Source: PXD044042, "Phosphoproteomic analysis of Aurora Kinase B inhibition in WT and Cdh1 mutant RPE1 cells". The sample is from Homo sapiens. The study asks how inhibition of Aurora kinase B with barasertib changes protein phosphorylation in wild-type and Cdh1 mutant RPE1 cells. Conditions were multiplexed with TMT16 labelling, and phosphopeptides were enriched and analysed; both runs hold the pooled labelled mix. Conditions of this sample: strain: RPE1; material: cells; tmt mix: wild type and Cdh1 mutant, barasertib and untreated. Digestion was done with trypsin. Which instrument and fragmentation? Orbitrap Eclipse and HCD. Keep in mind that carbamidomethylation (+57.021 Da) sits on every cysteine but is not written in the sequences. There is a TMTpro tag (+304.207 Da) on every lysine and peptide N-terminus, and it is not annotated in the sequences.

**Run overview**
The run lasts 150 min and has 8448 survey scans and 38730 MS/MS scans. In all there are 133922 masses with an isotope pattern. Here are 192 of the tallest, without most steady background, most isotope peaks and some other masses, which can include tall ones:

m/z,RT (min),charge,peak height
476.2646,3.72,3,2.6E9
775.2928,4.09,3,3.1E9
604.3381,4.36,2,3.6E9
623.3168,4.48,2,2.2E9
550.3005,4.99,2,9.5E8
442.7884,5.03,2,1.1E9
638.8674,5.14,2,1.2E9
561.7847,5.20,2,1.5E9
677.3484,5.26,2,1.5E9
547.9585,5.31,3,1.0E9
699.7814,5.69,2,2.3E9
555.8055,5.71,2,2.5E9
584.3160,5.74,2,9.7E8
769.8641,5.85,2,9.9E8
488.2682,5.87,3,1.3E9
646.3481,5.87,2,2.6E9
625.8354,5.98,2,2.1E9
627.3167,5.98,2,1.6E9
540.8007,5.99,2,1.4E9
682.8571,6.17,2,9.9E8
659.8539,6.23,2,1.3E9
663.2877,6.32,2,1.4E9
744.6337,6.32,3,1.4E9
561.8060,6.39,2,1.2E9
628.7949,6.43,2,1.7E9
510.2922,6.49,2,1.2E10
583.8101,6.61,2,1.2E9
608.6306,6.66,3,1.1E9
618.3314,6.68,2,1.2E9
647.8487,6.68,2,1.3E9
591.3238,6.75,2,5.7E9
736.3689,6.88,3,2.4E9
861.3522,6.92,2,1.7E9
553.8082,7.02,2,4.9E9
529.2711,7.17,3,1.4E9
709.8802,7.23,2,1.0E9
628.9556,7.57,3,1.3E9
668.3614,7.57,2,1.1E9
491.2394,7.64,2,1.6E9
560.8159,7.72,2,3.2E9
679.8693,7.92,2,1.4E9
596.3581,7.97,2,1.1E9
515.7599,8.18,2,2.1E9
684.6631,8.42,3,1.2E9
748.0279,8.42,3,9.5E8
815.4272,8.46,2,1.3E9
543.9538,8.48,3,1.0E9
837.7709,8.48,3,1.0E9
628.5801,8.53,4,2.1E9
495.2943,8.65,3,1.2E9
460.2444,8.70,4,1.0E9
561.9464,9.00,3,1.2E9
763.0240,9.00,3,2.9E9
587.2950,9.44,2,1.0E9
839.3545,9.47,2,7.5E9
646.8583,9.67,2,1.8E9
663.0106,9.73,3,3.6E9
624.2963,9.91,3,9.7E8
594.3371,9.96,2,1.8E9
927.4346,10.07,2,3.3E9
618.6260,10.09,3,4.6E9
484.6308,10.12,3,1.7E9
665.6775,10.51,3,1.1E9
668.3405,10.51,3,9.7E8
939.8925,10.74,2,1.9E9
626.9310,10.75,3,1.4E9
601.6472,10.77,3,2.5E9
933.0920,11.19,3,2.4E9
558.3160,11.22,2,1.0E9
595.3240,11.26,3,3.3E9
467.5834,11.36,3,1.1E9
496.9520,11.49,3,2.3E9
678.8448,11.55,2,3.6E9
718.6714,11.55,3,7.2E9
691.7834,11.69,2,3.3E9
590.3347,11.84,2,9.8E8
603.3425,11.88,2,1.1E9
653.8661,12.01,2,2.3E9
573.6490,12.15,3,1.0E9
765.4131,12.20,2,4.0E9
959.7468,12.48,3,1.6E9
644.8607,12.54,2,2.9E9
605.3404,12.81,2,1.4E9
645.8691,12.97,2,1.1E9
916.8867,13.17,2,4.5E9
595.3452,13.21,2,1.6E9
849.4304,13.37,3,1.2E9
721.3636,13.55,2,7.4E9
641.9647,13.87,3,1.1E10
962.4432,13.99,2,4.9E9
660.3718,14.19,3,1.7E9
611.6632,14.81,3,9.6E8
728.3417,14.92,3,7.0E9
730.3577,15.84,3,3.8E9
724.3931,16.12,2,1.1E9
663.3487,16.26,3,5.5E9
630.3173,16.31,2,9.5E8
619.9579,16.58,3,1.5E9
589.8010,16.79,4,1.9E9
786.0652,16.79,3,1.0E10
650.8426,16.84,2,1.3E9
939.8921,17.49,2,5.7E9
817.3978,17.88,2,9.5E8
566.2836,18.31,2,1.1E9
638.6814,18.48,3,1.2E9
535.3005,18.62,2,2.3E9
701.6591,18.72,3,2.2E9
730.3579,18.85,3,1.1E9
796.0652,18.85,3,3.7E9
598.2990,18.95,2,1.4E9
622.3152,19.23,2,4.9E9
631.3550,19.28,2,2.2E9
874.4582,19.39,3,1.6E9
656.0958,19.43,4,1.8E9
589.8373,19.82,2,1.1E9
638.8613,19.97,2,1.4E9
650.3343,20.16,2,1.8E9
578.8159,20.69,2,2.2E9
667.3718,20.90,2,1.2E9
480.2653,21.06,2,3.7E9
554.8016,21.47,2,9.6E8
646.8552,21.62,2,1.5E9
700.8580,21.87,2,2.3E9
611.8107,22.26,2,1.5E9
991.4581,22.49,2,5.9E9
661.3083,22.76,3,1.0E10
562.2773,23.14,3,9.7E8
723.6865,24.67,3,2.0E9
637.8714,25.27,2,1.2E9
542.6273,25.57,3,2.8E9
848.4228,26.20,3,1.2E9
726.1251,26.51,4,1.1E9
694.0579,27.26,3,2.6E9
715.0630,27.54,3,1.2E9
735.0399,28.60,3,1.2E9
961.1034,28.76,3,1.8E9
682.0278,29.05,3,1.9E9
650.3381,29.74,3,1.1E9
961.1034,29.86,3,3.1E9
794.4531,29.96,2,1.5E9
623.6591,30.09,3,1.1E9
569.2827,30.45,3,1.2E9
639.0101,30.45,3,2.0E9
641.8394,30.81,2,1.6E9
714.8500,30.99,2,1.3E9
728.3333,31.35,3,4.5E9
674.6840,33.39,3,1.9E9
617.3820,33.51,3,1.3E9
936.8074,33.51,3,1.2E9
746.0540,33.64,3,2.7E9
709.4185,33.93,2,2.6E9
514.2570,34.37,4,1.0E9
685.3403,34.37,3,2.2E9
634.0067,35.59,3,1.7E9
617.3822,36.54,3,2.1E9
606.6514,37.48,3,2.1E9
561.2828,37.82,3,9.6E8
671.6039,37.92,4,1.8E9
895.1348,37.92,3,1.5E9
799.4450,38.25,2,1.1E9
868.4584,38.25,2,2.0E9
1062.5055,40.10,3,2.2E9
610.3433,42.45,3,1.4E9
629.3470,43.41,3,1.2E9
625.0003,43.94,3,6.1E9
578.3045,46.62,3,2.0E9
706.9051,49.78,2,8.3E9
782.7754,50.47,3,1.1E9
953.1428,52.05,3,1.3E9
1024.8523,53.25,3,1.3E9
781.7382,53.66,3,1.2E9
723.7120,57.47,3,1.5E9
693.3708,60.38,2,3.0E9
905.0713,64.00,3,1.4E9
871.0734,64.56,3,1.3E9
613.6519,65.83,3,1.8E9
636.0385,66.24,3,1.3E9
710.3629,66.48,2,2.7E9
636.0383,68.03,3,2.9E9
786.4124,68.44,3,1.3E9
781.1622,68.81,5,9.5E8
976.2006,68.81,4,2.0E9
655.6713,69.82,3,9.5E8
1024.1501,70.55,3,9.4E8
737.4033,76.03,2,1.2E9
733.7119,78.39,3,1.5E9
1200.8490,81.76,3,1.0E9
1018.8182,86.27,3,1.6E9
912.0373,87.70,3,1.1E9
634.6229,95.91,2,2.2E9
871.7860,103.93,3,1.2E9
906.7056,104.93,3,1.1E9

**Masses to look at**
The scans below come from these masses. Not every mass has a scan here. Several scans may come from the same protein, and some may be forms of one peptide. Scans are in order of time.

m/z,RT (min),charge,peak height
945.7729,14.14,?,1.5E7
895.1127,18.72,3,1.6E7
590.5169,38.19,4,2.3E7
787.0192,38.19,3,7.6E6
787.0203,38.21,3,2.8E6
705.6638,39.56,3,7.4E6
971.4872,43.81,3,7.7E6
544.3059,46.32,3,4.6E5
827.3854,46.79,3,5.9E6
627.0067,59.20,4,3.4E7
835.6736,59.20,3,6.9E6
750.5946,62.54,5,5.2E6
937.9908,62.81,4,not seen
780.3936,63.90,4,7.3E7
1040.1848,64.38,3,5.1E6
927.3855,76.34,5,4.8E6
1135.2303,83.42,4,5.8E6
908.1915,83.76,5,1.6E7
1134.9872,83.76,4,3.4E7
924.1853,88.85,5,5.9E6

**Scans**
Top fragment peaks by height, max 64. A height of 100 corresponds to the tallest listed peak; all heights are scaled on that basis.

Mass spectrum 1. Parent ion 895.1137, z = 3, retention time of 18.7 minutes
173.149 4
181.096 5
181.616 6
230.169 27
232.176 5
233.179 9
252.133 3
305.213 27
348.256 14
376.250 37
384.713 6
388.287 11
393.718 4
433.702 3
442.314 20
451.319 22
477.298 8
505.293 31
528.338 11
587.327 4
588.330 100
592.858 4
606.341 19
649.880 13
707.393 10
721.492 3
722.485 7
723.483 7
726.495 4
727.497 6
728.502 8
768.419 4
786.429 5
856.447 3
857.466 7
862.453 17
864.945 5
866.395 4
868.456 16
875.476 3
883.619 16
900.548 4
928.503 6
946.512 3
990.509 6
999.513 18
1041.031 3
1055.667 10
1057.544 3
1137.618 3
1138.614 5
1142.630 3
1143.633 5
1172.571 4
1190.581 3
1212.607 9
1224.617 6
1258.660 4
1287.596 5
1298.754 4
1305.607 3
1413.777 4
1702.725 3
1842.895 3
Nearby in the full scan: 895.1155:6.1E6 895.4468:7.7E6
Suggested sequence: AETPT[Phospho]AAEDDNEGDKK (prob. 0.65); else AET[Phospho]PTAAEDDNEGDKK (prob. 0.35)
The fragments leave the site open.
Ions assigned for the first candidate:
ion	m/z
whole tag	305.213
a1	348.256
b1	376.250
y2²⁺	442.314
y1	451.319
a2	477.298
b2	505.293
y4²⁺	528.338
b3-H2O	588.330
y5²⁺	592.858
b3	606.341
y6²⁺	649.880
y7²⁺	707.393
b5-H3PO4	786.429
b6-H3PO4	857.466
p-H3PO4³⁺	862.453
y10²⁺	864.945
b5-H2O	866.395
y2	883.619
b7-H3PO4	928.503
y13-H3PO4²⁺	990.509
y14-H3PO4²⁺	1041.031
y4	1055.667
b8-H3PO4	1057.544
b9-H3PO4	1172.571
b10-H3PO4	1287.596
y6	1298.754
y7	1413.777
b14-H3PO4	1702.725

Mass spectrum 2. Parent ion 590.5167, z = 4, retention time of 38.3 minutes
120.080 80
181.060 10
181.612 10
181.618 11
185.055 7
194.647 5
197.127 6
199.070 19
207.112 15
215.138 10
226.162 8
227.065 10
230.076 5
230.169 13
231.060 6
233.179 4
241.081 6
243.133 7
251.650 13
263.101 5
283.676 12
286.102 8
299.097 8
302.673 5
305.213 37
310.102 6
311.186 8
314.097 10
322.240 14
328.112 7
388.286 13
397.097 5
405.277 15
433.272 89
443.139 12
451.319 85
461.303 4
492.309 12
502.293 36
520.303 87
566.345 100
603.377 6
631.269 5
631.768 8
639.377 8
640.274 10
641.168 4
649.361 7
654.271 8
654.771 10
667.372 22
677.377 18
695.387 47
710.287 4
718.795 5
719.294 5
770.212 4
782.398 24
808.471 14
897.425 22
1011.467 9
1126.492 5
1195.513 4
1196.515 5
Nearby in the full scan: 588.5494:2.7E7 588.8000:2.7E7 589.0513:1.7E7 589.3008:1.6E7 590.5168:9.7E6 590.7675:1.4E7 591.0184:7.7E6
Suggested sequence: QSFDDNDS[Phospho]EELEDK (prob. 0.99)
Ions assigned:
ion	m/z
imm(F)	120.080
internal EL-CO	215.138
y1²⁺	226.162
internal DN	230.076
internal DD	231.060
internal EL	243.133
internal FD	263.101
y2²⁺	283.676
whole tag	305.213
a1	405.277
b1	433.272
y1	451.319
a2	492.309
b2-H2O	502.293
b2	520.303
y2	566.345
a3	639.377
b3-H2O	649.361
b3	667.372
y3-H2O	677.377
y3	695.387
b4	782.398
y4	808.471
b5	897.425
b6	1011.467
b7	1126.492
b8-H3PO4	1195.513
b8-H3PO4 M+1	1196.515

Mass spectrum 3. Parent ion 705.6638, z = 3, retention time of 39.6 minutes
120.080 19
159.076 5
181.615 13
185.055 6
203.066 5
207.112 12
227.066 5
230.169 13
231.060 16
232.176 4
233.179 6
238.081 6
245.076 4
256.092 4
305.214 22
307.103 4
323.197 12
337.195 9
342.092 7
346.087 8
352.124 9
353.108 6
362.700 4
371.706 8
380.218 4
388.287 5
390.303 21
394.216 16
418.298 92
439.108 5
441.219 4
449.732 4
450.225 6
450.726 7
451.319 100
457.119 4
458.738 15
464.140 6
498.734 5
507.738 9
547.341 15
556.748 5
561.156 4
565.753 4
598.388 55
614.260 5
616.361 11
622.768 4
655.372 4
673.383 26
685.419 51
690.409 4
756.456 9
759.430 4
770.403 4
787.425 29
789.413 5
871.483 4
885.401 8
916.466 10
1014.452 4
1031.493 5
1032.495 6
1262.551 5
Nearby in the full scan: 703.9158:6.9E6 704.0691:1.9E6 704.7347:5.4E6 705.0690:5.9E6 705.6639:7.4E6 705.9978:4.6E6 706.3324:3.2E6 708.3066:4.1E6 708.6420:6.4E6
Suggested sequence: IES[Phospho]GNEDDDASFK (prob. 0.99)
Ions assigned:
ion	m/z
imm(F)	120.080
internal AS	159.076
internal DD-CO	203.066
internal ED-H2O	227.066
internal DD	231.060
internal ED	245.076
whole tag	305.214
internal DDD	346.087
a1	390.303
b1	418.298
y1	451.319
b2	547.341
y2	598.388
b3-H3PO4	616.361
b4-H3PO4	673.383
y3	685.419
y4	756.456
b5-H3PO4	787.425
y5	871.483
b5	885.401
b6-H3PO4	916.466
b6	1014.452
b7-H3PO4	1031.493
b7-H3PO4 M+1	1032.495

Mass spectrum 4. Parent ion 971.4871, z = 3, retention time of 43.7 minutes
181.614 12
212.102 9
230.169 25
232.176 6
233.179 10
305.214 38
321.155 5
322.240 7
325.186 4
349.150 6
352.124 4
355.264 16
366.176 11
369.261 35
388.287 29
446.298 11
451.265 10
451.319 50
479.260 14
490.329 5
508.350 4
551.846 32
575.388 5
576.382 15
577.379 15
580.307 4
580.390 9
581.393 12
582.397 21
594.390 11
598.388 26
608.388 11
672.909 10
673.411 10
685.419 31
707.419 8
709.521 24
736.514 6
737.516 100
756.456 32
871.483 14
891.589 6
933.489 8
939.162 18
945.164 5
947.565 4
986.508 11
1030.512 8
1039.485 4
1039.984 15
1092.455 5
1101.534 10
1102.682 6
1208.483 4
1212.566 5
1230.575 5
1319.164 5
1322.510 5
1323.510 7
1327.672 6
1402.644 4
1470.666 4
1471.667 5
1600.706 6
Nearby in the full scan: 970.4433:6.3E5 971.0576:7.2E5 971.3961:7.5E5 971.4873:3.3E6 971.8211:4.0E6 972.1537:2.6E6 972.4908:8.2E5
Compared with scan 3, this peptide measures about 797.47 Da heavier. The peaks in common include scan 3's y1, y2, y3, y4 and y5.
Suggested sequence: KPGPNIES[Phospho]GNEDDDASFK (prob. 0.99)
Ions assigned:
ion	m/z
internal PN	212.102
whole tag	305.214
internal PNI	325.186
internal PGPN	366.176
b1²⁺	369.261
b3²⁺	446.298
y1	451.319
internal PGPNI	479.260
b5²⁺	551.846
y2	598.388
b6²⁺	608.388
b7²⁺	672.909
b7²⁺ M+1	673.411
y3	685.419
b8-H3PO4²⁺	707.419
a1	709.521
b1	737.516
y4	756.456
y5	871.483
b3	891.589
y6	986.508
y17-H3PO4²⁺	1039.485
y7	1101.534
b5	1102.682
y8-H2O	1212.566
y8	1230.575
y11-H3PO4	1470.666
y11-H3PO4 M+1	1471.667

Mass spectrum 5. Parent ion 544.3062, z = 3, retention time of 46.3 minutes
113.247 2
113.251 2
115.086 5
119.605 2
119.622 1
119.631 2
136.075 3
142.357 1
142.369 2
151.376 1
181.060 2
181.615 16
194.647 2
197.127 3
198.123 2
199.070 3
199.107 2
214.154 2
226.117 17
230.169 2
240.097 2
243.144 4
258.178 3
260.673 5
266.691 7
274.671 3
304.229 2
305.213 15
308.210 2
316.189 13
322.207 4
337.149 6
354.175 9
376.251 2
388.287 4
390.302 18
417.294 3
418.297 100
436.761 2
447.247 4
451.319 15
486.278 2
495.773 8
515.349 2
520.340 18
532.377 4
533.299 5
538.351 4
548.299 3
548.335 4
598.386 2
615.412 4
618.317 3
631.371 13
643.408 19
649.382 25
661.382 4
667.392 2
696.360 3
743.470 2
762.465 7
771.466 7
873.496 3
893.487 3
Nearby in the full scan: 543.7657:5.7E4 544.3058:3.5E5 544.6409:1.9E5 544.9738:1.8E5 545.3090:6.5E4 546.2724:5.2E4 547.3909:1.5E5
Suggested sequence: IPQQLES[Phospho]K (prob. 0.99)
Ions assigned:
ion	m/z
internal PQ-CO	198.123
internal PQ	226.117
y2-H3PO4²⁺	260.673
whole tag	305.213
internal PQQ	354.175
a1	390.302
b1	418.297
y1	451.319
b2	515.349
y2-H3PO4	520.340
a3	615.412
y2	618.317
b3	643.408
y3-H3PO4	649.382
a4	743.470
y4-H3PO4	762.465
b4	771.466

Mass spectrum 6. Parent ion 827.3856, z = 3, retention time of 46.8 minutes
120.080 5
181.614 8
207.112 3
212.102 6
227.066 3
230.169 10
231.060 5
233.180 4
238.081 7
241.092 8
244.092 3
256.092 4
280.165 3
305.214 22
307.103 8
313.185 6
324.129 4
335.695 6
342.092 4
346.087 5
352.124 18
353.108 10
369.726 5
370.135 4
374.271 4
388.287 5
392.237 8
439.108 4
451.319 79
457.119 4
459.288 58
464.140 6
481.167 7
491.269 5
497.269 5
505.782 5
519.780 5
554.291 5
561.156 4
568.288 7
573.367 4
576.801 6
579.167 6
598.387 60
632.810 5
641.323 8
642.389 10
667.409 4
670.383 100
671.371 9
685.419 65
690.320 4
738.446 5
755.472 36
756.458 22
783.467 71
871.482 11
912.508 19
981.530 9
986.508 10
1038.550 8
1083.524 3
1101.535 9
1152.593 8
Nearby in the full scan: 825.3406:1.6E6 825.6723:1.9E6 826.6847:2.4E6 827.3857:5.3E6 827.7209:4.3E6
Against scan 3, this peptide measures about 365.17 Da heavier. The peaks in common include scan 3's y1, y2, y3, y4 and y5. Shifted by that mass: scan 3's b1 to 783.467 (b5 here), b2 to 912.508 (b6 here).
Suggested sequence: PGPNIES[Phospho]GNEDDDASFK (prob. 0.99)
Ions assigned:
ion	m/z
imm(F)	120.080
internal PN	212.102
internal DD	231.060
internal NE	244.092
whole tag	305.214
internal DDD	346.087
y4-H2O²⁺	369.726
a1	374.271
y1	451.319
b2	459.288
y2	598.387
a4	642.389
y3-H2O	667.409
b4	670.383
y3	685.419
y4-H2O	738.446
a5	755.472
y4	756.458
b5	783.467
y5	871.482
b6	912.508
b7-H3PO4	981.530
y6	986.508
b8-H3PO4	1038.550
y7-H2O	1083.524
y7	1101.535
b9-H3PO4	1152.593

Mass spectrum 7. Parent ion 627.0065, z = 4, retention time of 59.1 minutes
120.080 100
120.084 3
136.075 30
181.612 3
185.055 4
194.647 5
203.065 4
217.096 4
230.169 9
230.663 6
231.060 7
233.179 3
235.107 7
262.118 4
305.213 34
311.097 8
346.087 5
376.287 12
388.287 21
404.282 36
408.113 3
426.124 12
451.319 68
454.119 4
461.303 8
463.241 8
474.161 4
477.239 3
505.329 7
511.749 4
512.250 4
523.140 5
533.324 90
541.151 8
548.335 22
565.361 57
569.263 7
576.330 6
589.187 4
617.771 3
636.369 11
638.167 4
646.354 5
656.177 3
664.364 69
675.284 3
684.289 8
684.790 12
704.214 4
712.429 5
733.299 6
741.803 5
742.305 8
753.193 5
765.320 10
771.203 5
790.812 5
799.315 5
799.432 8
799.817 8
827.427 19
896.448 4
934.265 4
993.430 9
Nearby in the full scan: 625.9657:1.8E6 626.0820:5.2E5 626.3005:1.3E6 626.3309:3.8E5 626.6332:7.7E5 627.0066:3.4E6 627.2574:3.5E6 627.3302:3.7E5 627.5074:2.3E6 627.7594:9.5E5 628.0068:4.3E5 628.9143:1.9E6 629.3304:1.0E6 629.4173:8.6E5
Suggested sequence: VEMYS[Phospho]GS[Phospho]DDDDDFNK (prob. 0.99)
Ions assigned:
ion	m/z
imm(F)	120.080
imm(Y)	136.075
internal DD-CO	203.065
internal DD	231.060
internal FN	262.118
whole tag	305.213
internal DDD	346.087
a1	376.287
b1	404.282
y1	451.319
a2	505.329
b2	533.324
y2-NH3	548.335
y2	565.361
a3	636.369
b3-H2O	646.354
b3	664.364
y3	712.429
y11-H3PO4²⁺	790.812
a4	799.432
b4	827.427
b5-H3PO4	896.448

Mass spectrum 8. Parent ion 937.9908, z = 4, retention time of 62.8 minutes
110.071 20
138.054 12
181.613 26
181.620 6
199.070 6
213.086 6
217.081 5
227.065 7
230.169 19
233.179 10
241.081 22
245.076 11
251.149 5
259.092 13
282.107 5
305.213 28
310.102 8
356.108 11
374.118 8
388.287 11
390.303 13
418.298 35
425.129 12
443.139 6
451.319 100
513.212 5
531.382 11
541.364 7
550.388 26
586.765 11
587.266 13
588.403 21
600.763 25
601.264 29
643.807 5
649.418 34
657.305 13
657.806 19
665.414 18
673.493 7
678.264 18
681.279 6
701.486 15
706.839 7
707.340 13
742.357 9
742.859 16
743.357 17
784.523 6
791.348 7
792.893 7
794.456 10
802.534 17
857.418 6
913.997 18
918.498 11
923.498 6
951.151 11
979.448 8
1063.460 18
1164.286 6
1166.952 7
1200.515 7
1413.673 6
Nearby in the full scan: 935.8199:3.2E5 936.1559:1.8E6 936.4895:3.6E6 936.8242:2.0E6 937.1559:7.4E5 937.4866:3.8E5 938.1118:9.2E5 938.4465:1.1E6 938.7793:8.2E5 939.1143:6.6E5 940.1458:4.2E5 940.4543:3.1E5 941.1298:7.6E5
Suggested sequence: LLGLTPPEGGAGDRS[Phospho]EEEASSTEKPTK (prob. 0.30); else LLGLTPPEGGAGDRSEEEAS[Phospho]STEKPTK (prob. 0.25); else LLGLTPPEGGAGDRSEEEASS[Phospho]TEKPTK (prob. 0.20); else LLGLTPPEGGAGDRSEEEASST[Phospho]EKPTK (prob. 0.10)
The fragments leave the site open.
Ions assigned for the first candidate:
ion	m/z
whole tag	305.213
a1	390.303
b1	418.298
y1	451.319
b2	531.382
y4²⁺	541.364
b3	588.403
y3	649.418
a4	673.493
b4	701.486
b5-H2O	784.523
b5	802.534

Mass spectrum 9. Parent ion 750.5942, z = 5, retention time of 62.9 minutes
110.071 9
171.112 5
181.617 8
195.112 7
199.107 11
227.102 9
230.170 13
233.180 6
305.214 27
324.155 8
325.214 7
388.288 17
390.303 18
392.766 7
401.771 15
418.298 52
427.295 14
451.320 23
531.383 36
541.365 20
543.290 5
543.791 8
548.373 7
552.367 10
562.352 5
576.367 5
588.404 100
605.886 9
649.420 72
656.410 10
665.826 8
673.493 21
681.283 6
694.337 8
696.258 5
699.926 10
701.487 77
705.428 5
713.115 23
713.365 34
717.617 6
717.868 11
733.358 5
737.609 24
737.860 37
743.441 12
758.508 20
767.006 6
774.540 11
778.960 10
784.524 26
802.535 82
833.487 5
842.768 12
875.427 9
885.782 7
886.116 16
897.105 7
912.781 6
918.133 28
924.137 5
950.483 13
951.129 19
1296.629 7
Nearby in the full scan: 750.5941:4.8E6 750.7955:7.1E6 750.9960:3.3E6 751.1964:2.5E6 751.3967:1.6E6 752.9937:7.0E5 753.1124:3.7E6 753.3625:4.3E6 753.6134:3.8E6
Suggested sequence: LLGLTPPEGGAGDRS[Phospho]EEEASSTEKPTK (prob. 0.95)
Ions assigned:
ion	m/z
internal LG	171.112
internal PP	195.112
internal TP	199.107
internal PE	227.102
whole tag	305.214
internal PPE	324.155
y3²⁺	325.214
a1	390.303
b1	418.298
y1	451.320
b2	531.383
y4²⁺	541.365
y2	552.367
internal EK	562.352
b3	588.404
y5²⁺	605.886
y3	649.420
y6²⁺	656.410
a4	673.493
y7²⁺	699.926
b4	701.487
y8²⁺	743.441
a5	774.540
y9²⁺	778.960
b5-H2O	784.524
b5	802.535
y19³⁺	875.427

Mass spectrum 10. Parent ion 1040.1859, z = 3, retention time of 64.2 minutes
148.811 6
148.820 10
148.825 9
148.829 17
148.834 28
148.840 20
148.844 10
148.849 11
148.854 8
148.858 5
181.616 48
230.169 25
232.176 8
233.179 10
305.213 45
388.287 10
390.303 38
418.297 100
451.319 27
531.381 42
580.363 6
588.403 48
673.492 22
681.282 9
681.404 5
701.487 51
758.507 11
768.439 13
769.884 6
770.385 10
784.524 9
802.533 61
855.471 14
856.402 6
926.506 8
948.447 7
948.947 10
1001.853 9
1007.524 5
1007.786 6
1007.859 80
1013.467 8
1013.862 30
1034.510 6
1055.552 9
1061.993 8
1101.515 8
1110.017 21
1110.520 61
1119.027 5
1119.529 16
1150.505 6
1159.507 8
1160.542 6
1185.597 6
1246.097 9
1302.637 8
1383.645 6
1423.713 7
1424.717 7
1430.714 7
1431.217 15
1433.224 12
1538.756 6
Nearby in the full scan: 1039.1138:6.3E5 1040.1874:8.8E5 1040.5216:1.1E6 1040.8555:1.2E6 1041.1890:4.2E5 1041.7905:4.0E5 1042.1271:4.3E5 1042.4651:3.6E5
Compared with scan 9, the neutral mass is about 630.40 Da lighter. The peaks in common include that scan's b1, b2, b3, b4, b5 and y1.
Suggested sequence: LLGLTPPEGGAGDRS[Phospho]EEEASSTEK (prob. 0.99)
Ions assigned:
ion	m/z
whole tag	305.213
a1	390.303
b1	418.297
y1	451.319
b2	531.381
y2	580.363
b3	588.403
a4	673.492
y3	681.404
b4	701.487
y4	768.439
y11-H3PO4²⁺	769.884
y11-H3PO4²⁺ M+1	770.385
b5-H2O	784.524
b5	802.533
y5	855.471
y6	926.506
y16-H3PO4²⁺	948.447
y16-H3PO4²⁺ M+1	948.947
p-H3PO4³⁺	1007.524
p-NH3³⁺	1034.510
y7	1055.552
y19-H3PO4²⁺	1110.017
y19-NH3²⁺	1150.505
y20-H3PO4²⁺	1160.542
y11-H3PO4	1538.756

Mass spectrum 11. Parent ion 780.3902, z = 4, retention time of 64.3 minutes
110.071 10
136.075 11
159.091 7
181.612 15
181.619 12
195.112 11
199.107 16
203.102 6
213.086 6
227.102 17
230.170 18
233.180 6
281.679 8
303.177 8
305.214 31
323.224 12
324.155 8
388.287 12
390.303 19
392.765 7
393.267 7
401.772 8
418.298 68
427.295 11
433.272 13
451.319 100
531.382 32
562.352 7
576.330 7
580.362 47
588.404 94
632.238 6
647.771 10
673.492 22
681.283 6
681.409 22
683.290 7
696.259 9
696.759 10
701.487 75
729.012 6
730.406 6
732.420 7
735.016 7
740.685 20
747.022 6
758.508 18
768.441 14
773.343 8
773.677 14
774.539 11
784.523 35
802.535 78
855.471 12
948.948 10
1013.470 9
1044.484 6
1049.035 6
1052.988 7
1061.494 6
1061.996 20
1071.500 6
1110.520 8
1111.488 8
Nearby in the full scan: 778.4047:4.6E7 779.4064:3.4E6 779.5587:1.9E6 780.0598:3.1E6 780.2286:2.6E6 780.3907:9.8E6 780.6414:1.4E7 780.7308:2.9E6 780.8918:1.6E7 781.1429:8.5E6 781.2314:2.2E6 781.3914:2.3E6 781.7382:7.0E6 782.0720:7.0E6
Same neutral mass as scan 10, at another charge and at about the same time. Shared peaks include that scan's b3, b4, b5, y1, y2, y3, y4 and y5.
Suggested sequence: LLGLTPPEGGAGDRS[Phospho]EEEASSTEK (prob. 0.80); else LLGLTPPEGGAGDRSEEEAS[Phospho]STEK (prob. 0.10)
The fragments leave the site open.
Ions assigned for the first candidate:
ion	m/z
internal PP	195.112
internal TP	199.107
internal PE	227.102
y2-H2O²⁺	281.679
whole tag	305.214
internal PPE	324.155
a1	390.303
b1	418.298
y1	451.319
b2	531.382
y2-H2O	562.352
y2	580.362
b3	588.404
a4	673.492
y3	681.409
b4	701.487
y4	768.441
a5	774.539
b5-H2O	784.523
b5	802.535
y5	855.471
y18-H3PO4²⁺	1061.494

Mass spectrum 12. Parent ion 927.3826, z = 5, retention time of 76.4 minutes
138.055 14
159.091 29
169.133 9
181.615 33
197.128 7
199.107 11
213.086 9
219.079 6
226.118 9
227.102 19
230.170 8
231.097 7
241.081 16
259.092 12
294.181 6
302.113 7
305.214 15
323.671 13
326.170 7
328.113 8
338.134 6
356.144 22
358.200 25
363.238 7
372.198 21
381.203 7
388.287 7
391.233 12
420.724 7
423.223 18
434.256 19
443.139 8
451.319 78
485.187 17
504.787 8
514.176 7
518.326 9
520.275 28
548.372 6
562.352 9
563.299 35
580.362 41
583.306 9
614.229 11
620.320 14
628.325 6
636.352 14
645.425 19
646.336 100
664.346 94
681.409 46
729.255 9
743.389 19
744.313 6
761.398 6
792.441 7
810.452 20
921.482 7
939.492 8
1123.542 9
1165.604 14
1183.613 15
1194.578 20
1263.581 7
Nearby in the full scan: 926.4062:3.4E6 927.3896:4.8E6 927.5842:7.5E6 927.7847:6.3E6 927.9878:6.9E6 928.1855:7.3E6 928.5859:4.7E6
Suggested sequence: EET[Phospho]PPPVEPEEEEDTEDAGLDDWEAM[Oxidation]AS[Phospho]DEETEK (prob. 0.85)
Ions assigned:
ion	m/z
imm(W)	159.091
internal PV-CO	169.133
internal PV	197.128
internal EP-CO	199.107
internal TE-H2O	213.086
internal AM[Oxidation]	219.079
internal EP	227.102
internal TE	231.097
internal EE-H2O	241.081
internal EE	259.092
internal PPV	294.181
internal DW	302.113
whole tag	305.214
internal PVE	326.170
internal EPE-H2O	338.134
internal EPE	356.144
internal PPPV	391.233
internal PPVE	423.223
b1	434.256
y1	451.319
internal EPEE	485.187
internal PPPVE	520.275
y2-H2O	562.352
b2	563.299
y2	580.362
internal PEEEE	614.229
b3-H3PO4	646.336
y3	681.409
internal PEEEED	729.255
b4-H3PO4	743.389
b3	744.313
y4-H2O	792.441
y4	810.452
y5-H2O	921.482
y5	939.492
y7-H3PO4	1123.542
b8-H3PO4	1165.604
y8-H3PO4	1194.578
b8	1263.581

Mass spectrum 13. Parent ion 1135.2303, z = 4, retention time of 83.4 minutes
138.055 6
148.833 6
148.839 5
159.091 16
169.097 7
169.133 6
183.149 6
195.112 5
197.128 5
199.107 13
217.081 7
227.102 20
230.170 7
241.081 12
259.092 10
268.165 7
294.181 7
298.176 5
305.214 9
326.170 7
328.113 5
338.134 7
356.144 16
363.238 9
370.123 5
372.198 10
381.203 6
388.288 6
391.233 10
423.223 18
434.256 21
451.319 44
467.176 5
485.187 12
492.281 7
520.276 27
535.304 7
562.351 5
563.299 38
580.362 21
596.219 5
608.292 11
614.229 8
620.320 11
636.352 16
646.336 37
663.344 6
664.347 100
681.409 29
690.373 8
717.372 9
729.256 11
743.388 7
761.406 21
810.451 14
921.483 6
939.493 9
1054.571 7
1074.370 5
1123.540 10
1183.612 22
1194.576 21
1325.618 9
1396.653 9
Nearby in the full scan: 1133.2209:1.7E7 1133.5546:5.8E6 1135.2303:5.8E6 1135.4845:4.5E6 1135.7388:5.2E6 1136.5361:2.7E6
Suggested sequence: EETPPPVEPEEEEDTEDAGLDDWEAMAS[Phospho]DEETEK selected as M+1 (prob. 0.90)
Ions assigned:
ion	m/z
imm(W)	159.091
internal PV-CO	169.133
internal PP	195.112
internal PV	197.128
internal TP	199.107
internal DT	217.081
internal EP	227.102
internal EE-H2O	241.081
internal EE	259.092
internal PPV	294.181
whole tag	305.214
internal PVE	326.170
internal EPE-H2O	338.134
internal EPE	356.144
internal PPPV	391.233
internal PPVE	423.223
b1	434.256
y1	451.319
internal EPEE	485.187
internal PPPVE	520.276
a2	535.304
y2-H2O	562.351
b2	563.299
y2	580.362
internal PEEEE	614.229
a3	636.352
b3-H2O	646.336
b3	664.347
y3	681.409
internal PEEEED	729.256
b4-H2O	743.388
b4	761.406
y4	810.451
y5-H2O	921.483
y5	939.493
b7	1054.571
y7-H3PO4	1123.540
b8	1183.612
y8-H3PO4	1194.576
y9-H3PO4	1325.618
y10-H3PO4	1396.653

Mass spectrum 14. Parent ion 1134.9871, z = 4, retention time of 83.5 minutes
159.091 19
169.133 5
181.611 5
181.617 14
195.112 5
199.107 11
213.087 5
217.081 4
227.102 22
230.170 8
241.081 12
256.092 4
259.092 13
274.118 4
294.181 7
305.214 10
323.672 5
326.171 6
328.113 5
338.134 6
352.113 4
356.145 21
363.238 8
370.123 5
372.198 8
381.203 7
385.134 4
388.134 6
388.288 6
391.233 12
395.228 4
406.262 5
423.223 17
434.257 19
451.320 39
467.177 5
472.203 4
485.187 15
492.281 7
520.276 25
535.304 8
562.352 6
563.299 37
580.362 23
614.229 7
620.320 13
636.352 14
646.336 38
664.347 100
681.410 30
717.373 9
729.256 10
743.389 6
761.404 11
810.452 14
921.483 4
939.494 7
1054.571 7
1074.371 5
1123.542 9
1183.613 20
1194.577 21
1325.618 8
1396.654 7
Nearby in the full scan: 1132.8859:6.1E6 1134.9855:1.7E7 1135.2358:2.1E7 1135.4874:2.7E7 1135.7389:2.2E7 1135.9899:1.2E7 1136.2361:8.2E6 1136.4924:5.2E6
Relative to scan 12, the neutral mass is about 95.96 Da lighter. Recurring here: scan 12's b1, b2, y1, y2, y3, y4 and y5.
Suggested sequence: EETPPPVEPEEEEDTEDAGLDDWEAMAS[Phospho]DEETEK (prob. 0.90)
Ions assigned:
ion	m/z
imm(W)	159.091
internal PP	195.112
internal TP	199.107
internal DT	217.081
internal EP	227.102
internal EE-H2O	241.081
internal EE	259.092
internal PPV	294.181
whole tag	305.214
internal PVE	326.171
internal EPE-H2O	338.134
internal EPE	356.145
internal EEE-H2O	370.123
internal EEE	388.134
internal PPPV	391.233
a1	406.262
internal PPVE	423.223
b1	434.257
y1	451.320
internal EPEE	485.187
internal PPPVE	520.276
a2	535.304
y2-H2O	562.352
b2	563.299
y2	580.362
internal PEEEE	614.229
a3	636.352
b3-H2O	646.336
b3	664.347
y3	681.410
internal PEEEED	729.256
b4-H2O	743.389
b4	761.404
y4	810.452
y5-H2O	921.483
y5	939.494
b7	1054.571
y7-H3PO4	1123.542
b8	1183.613
y8-H3PO4	1194.577
y9-H3PO4	1325.618
y10-H3PO4	1396.654

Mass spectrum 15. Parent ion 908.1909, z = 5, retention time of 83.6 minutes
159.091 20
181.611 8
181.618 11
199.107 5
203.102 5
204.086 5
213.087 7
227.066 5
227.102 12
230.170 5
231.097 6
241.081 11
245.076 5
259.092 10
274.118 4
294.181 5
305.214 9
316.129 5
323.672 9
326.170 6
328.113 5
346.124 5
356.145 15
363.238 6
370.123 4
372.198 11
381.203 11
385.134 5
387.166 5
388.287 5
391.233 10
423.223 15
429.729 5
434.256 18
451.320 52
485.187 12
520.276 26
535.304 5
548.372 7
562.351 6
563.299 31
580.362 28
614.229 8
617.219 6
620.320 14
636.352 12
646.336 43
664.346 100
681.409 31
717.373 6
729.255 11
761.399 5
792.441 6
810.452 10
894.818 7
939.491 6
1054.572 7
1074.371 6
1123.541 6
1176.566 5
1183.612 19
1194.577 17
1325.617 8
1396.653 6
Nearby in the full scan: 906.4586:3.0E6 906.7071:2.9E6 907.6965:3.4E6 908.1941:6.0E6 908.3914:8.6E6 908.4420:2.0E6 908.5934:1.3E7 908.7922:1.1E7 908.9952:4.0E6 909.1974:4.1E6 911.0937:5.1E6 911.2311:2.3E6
The same neutral mass as scan 14, at another charge and at about the same time. Recurring here: that scan's b4, b7, b8, y1, y2, y3, y4 and y5.
Suggested sequence: EETPPPVEPEEEEDTEDAGLDDWEAMAS[Phospho]DEETEK (prob. 0.90)
Ions assigned:
ion	m/z
imm(W)	159.091
internal TP	199.107
internal ET-CO	203.102
internal ET-H2O	213.087
internal ED-H2O	227.066
internal EP	227.102
internal ET	231.097
internal EE-H2O	241.081
internal ED	245.076
internal EE	259.092
internal PPV	294.181
whole tag	305.214
internal WE	316.129
internal PVE	326.170
internal EDT-H2O	328.113
internal EDT	346.124
internal EPE	356.145
internal WEA	387.166
internal PPPV	391.233
internal PPVE	423.223
b1	434.256
y1	451.320
internal EPEE	485.187
internal PPPVE	520.276
a2	535.304
y2-H2O	562.351
b2	563.299
y2	580.362
internal PEEEE	614.229
a3	636.352
b3-H2O	646.336
b3	664.346
y3	681.409
internal PEEEED	729.255
b4	761.399
y4-H2O	792.441
y4	810.452
y5	939.491
b7	1054.572
y7-H3PO4	1123.541
b8	1183.612
y8-H3PO4	1194.577
y9-H3PO4	1325.617
y10-H3PO4	1396.653

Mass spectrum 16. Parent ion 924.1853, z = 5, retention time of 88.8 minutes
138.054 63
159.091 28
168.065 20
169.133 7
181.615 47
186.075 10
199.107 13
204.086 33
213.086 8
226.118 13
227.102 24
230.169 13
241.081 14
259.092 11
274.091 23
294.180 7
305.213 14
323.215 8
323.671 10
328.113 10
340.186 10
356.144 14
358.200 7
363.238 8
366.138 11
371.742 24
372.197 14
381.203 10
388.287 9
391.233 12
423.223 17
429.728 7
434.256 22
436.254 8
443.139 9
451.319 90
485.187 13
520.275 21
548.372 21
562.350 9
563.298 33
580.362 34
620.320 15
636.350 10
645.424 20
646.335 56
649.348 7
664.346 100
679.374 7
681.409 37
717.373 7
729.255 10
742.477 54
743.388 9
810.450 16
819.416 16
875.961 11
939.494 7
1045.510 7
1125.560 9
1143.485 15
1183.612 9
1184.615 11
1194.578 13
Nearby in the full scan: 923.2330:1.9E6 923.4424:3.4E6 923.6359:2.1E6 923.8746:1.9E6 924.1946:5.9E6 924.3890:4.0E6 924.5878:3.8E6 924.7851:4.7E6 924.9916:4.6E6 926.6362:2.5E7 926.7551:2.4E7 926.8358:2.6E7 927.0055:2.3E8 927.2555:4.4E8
Compared with scan 14, this peptide measures about 79.97 Da heavier. Shared peaks include scan 14's b2, b3, b8, y1, y2, y3, y4 and y5.
Suggested sequence: EETPPPVEPEEEEDT[Phospho]EDAGLDDWEAMAS[Phospho]DEETEK (prob. 0.90)
Ions assigned:
ion	m/z
imm(W)	159.091
internal PPV	294.180
whole tag	305.213
internal EPE	356.144
internal PPPV	391.233
internal PPVE	423.223
b1	434.256
y1	451.319
internal EPEE	485.187
internal PPPVE	520.275
y2-H2O	562.350
b2	563.298
y2	580.362
a3	636.350
b3-H2O	646.335
b3	664.346
y3	681.409
internal PEEEED	729.255
b4-H2O	743.388
y4	810.450
y5	939.494
b8	1183.612
b8 M+1	1184.615
y8-H3PO4	1194.578

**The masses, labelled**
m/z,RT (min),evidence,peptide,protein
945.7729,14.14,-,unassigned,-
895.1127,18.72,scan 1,AETPT[Phospho]AAEDDNEGDKK (site uncertain),EIF5B
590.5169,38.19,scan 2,QSFDDNDS[Phospho]EELEDK,EIF5B
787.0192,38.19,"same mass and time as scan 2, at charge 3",QSFDDNDS[Phospho]EELEDK,EIF5B
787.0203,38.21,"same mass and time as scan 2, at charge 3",QSFDDNDS[Phospho]EELEDK,EIF5B
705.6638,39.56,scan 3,IES[Phospho]GNEDDDASFK,EIF5B
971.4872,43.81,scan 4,KPGPNIES[Phospho]GNEDDDASFK,EIF5B
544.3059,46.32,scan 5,IPQQLES[Phospho]K,EIF5B
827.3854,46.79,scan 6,PGPNIES[Phospho]GNEDDDASFK,EIF5B
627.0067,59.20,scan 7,VEMYS[Phospho]GS[Phospho]DDDDDFNK,EIF5B
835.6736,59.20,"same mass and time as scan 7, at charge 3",VEMYS[Phospho]GS[Phospho]DDDDDFNK,EIF5B
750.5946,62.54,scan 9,LLGLTPPEGGAGDRS[Phospho]EEEASSTEKPTK,NOL12
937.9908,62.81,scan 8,LLGLTPPEGGAGDRS[Phospho]EEEASSTEKPTK (site uncertain),NOL12
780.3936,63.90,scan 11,LLGLTPPEGGAGDRS[Phospho]EEEASSTEK (site uncertain),NOL12
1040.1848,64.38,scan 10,LLGLTPPEGGAGDRS[Phospho]EEEASSTEK,NOL12
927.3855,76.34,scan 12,EET[Phospho]PPPVEPEEEEDTEDAGLDDWEAM[Oxidation]AS[Phospho]DEETEK,EIF5B
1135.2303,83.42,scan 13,EETPPPVEPEEEEDTEDAGLDDWEAMAS[Phospho]DEETEK selected as M+1,EIF5B
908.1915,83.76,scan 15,EETPPPVEPEEEEDTEDAGLDDWEAMAS[Phospho]DEETEK,EIF5B
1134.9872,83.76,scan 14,EETPPPVEPEEEEDTEDAGLDDWEAMAS[Phospho]DEETEK,EIF5B
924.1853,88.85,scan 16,EETPPPVEPEEEEDT[Phospho]EDAGLDDWEAMAS[Phospho]DEETEK,EIF5B

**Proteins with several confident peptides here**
- Scans 1, 2, 3, 4, 5, 6, 7, 12, 13, 14, 15 and 16: 8 peptides of Eukaryotic translation initiation factor 5B (EIF5B, O60841). These scans cover residues 106-119, 131-145, 207-224, 299-314, 454-461 and 484-517 of its 1220 residues.
- Scans 8, 9, 10 and 11: 2 peptides of Nucleolar protein 12 (NOL12, Q9UGY1). These scans cover residues 120-146 of its 213 residues.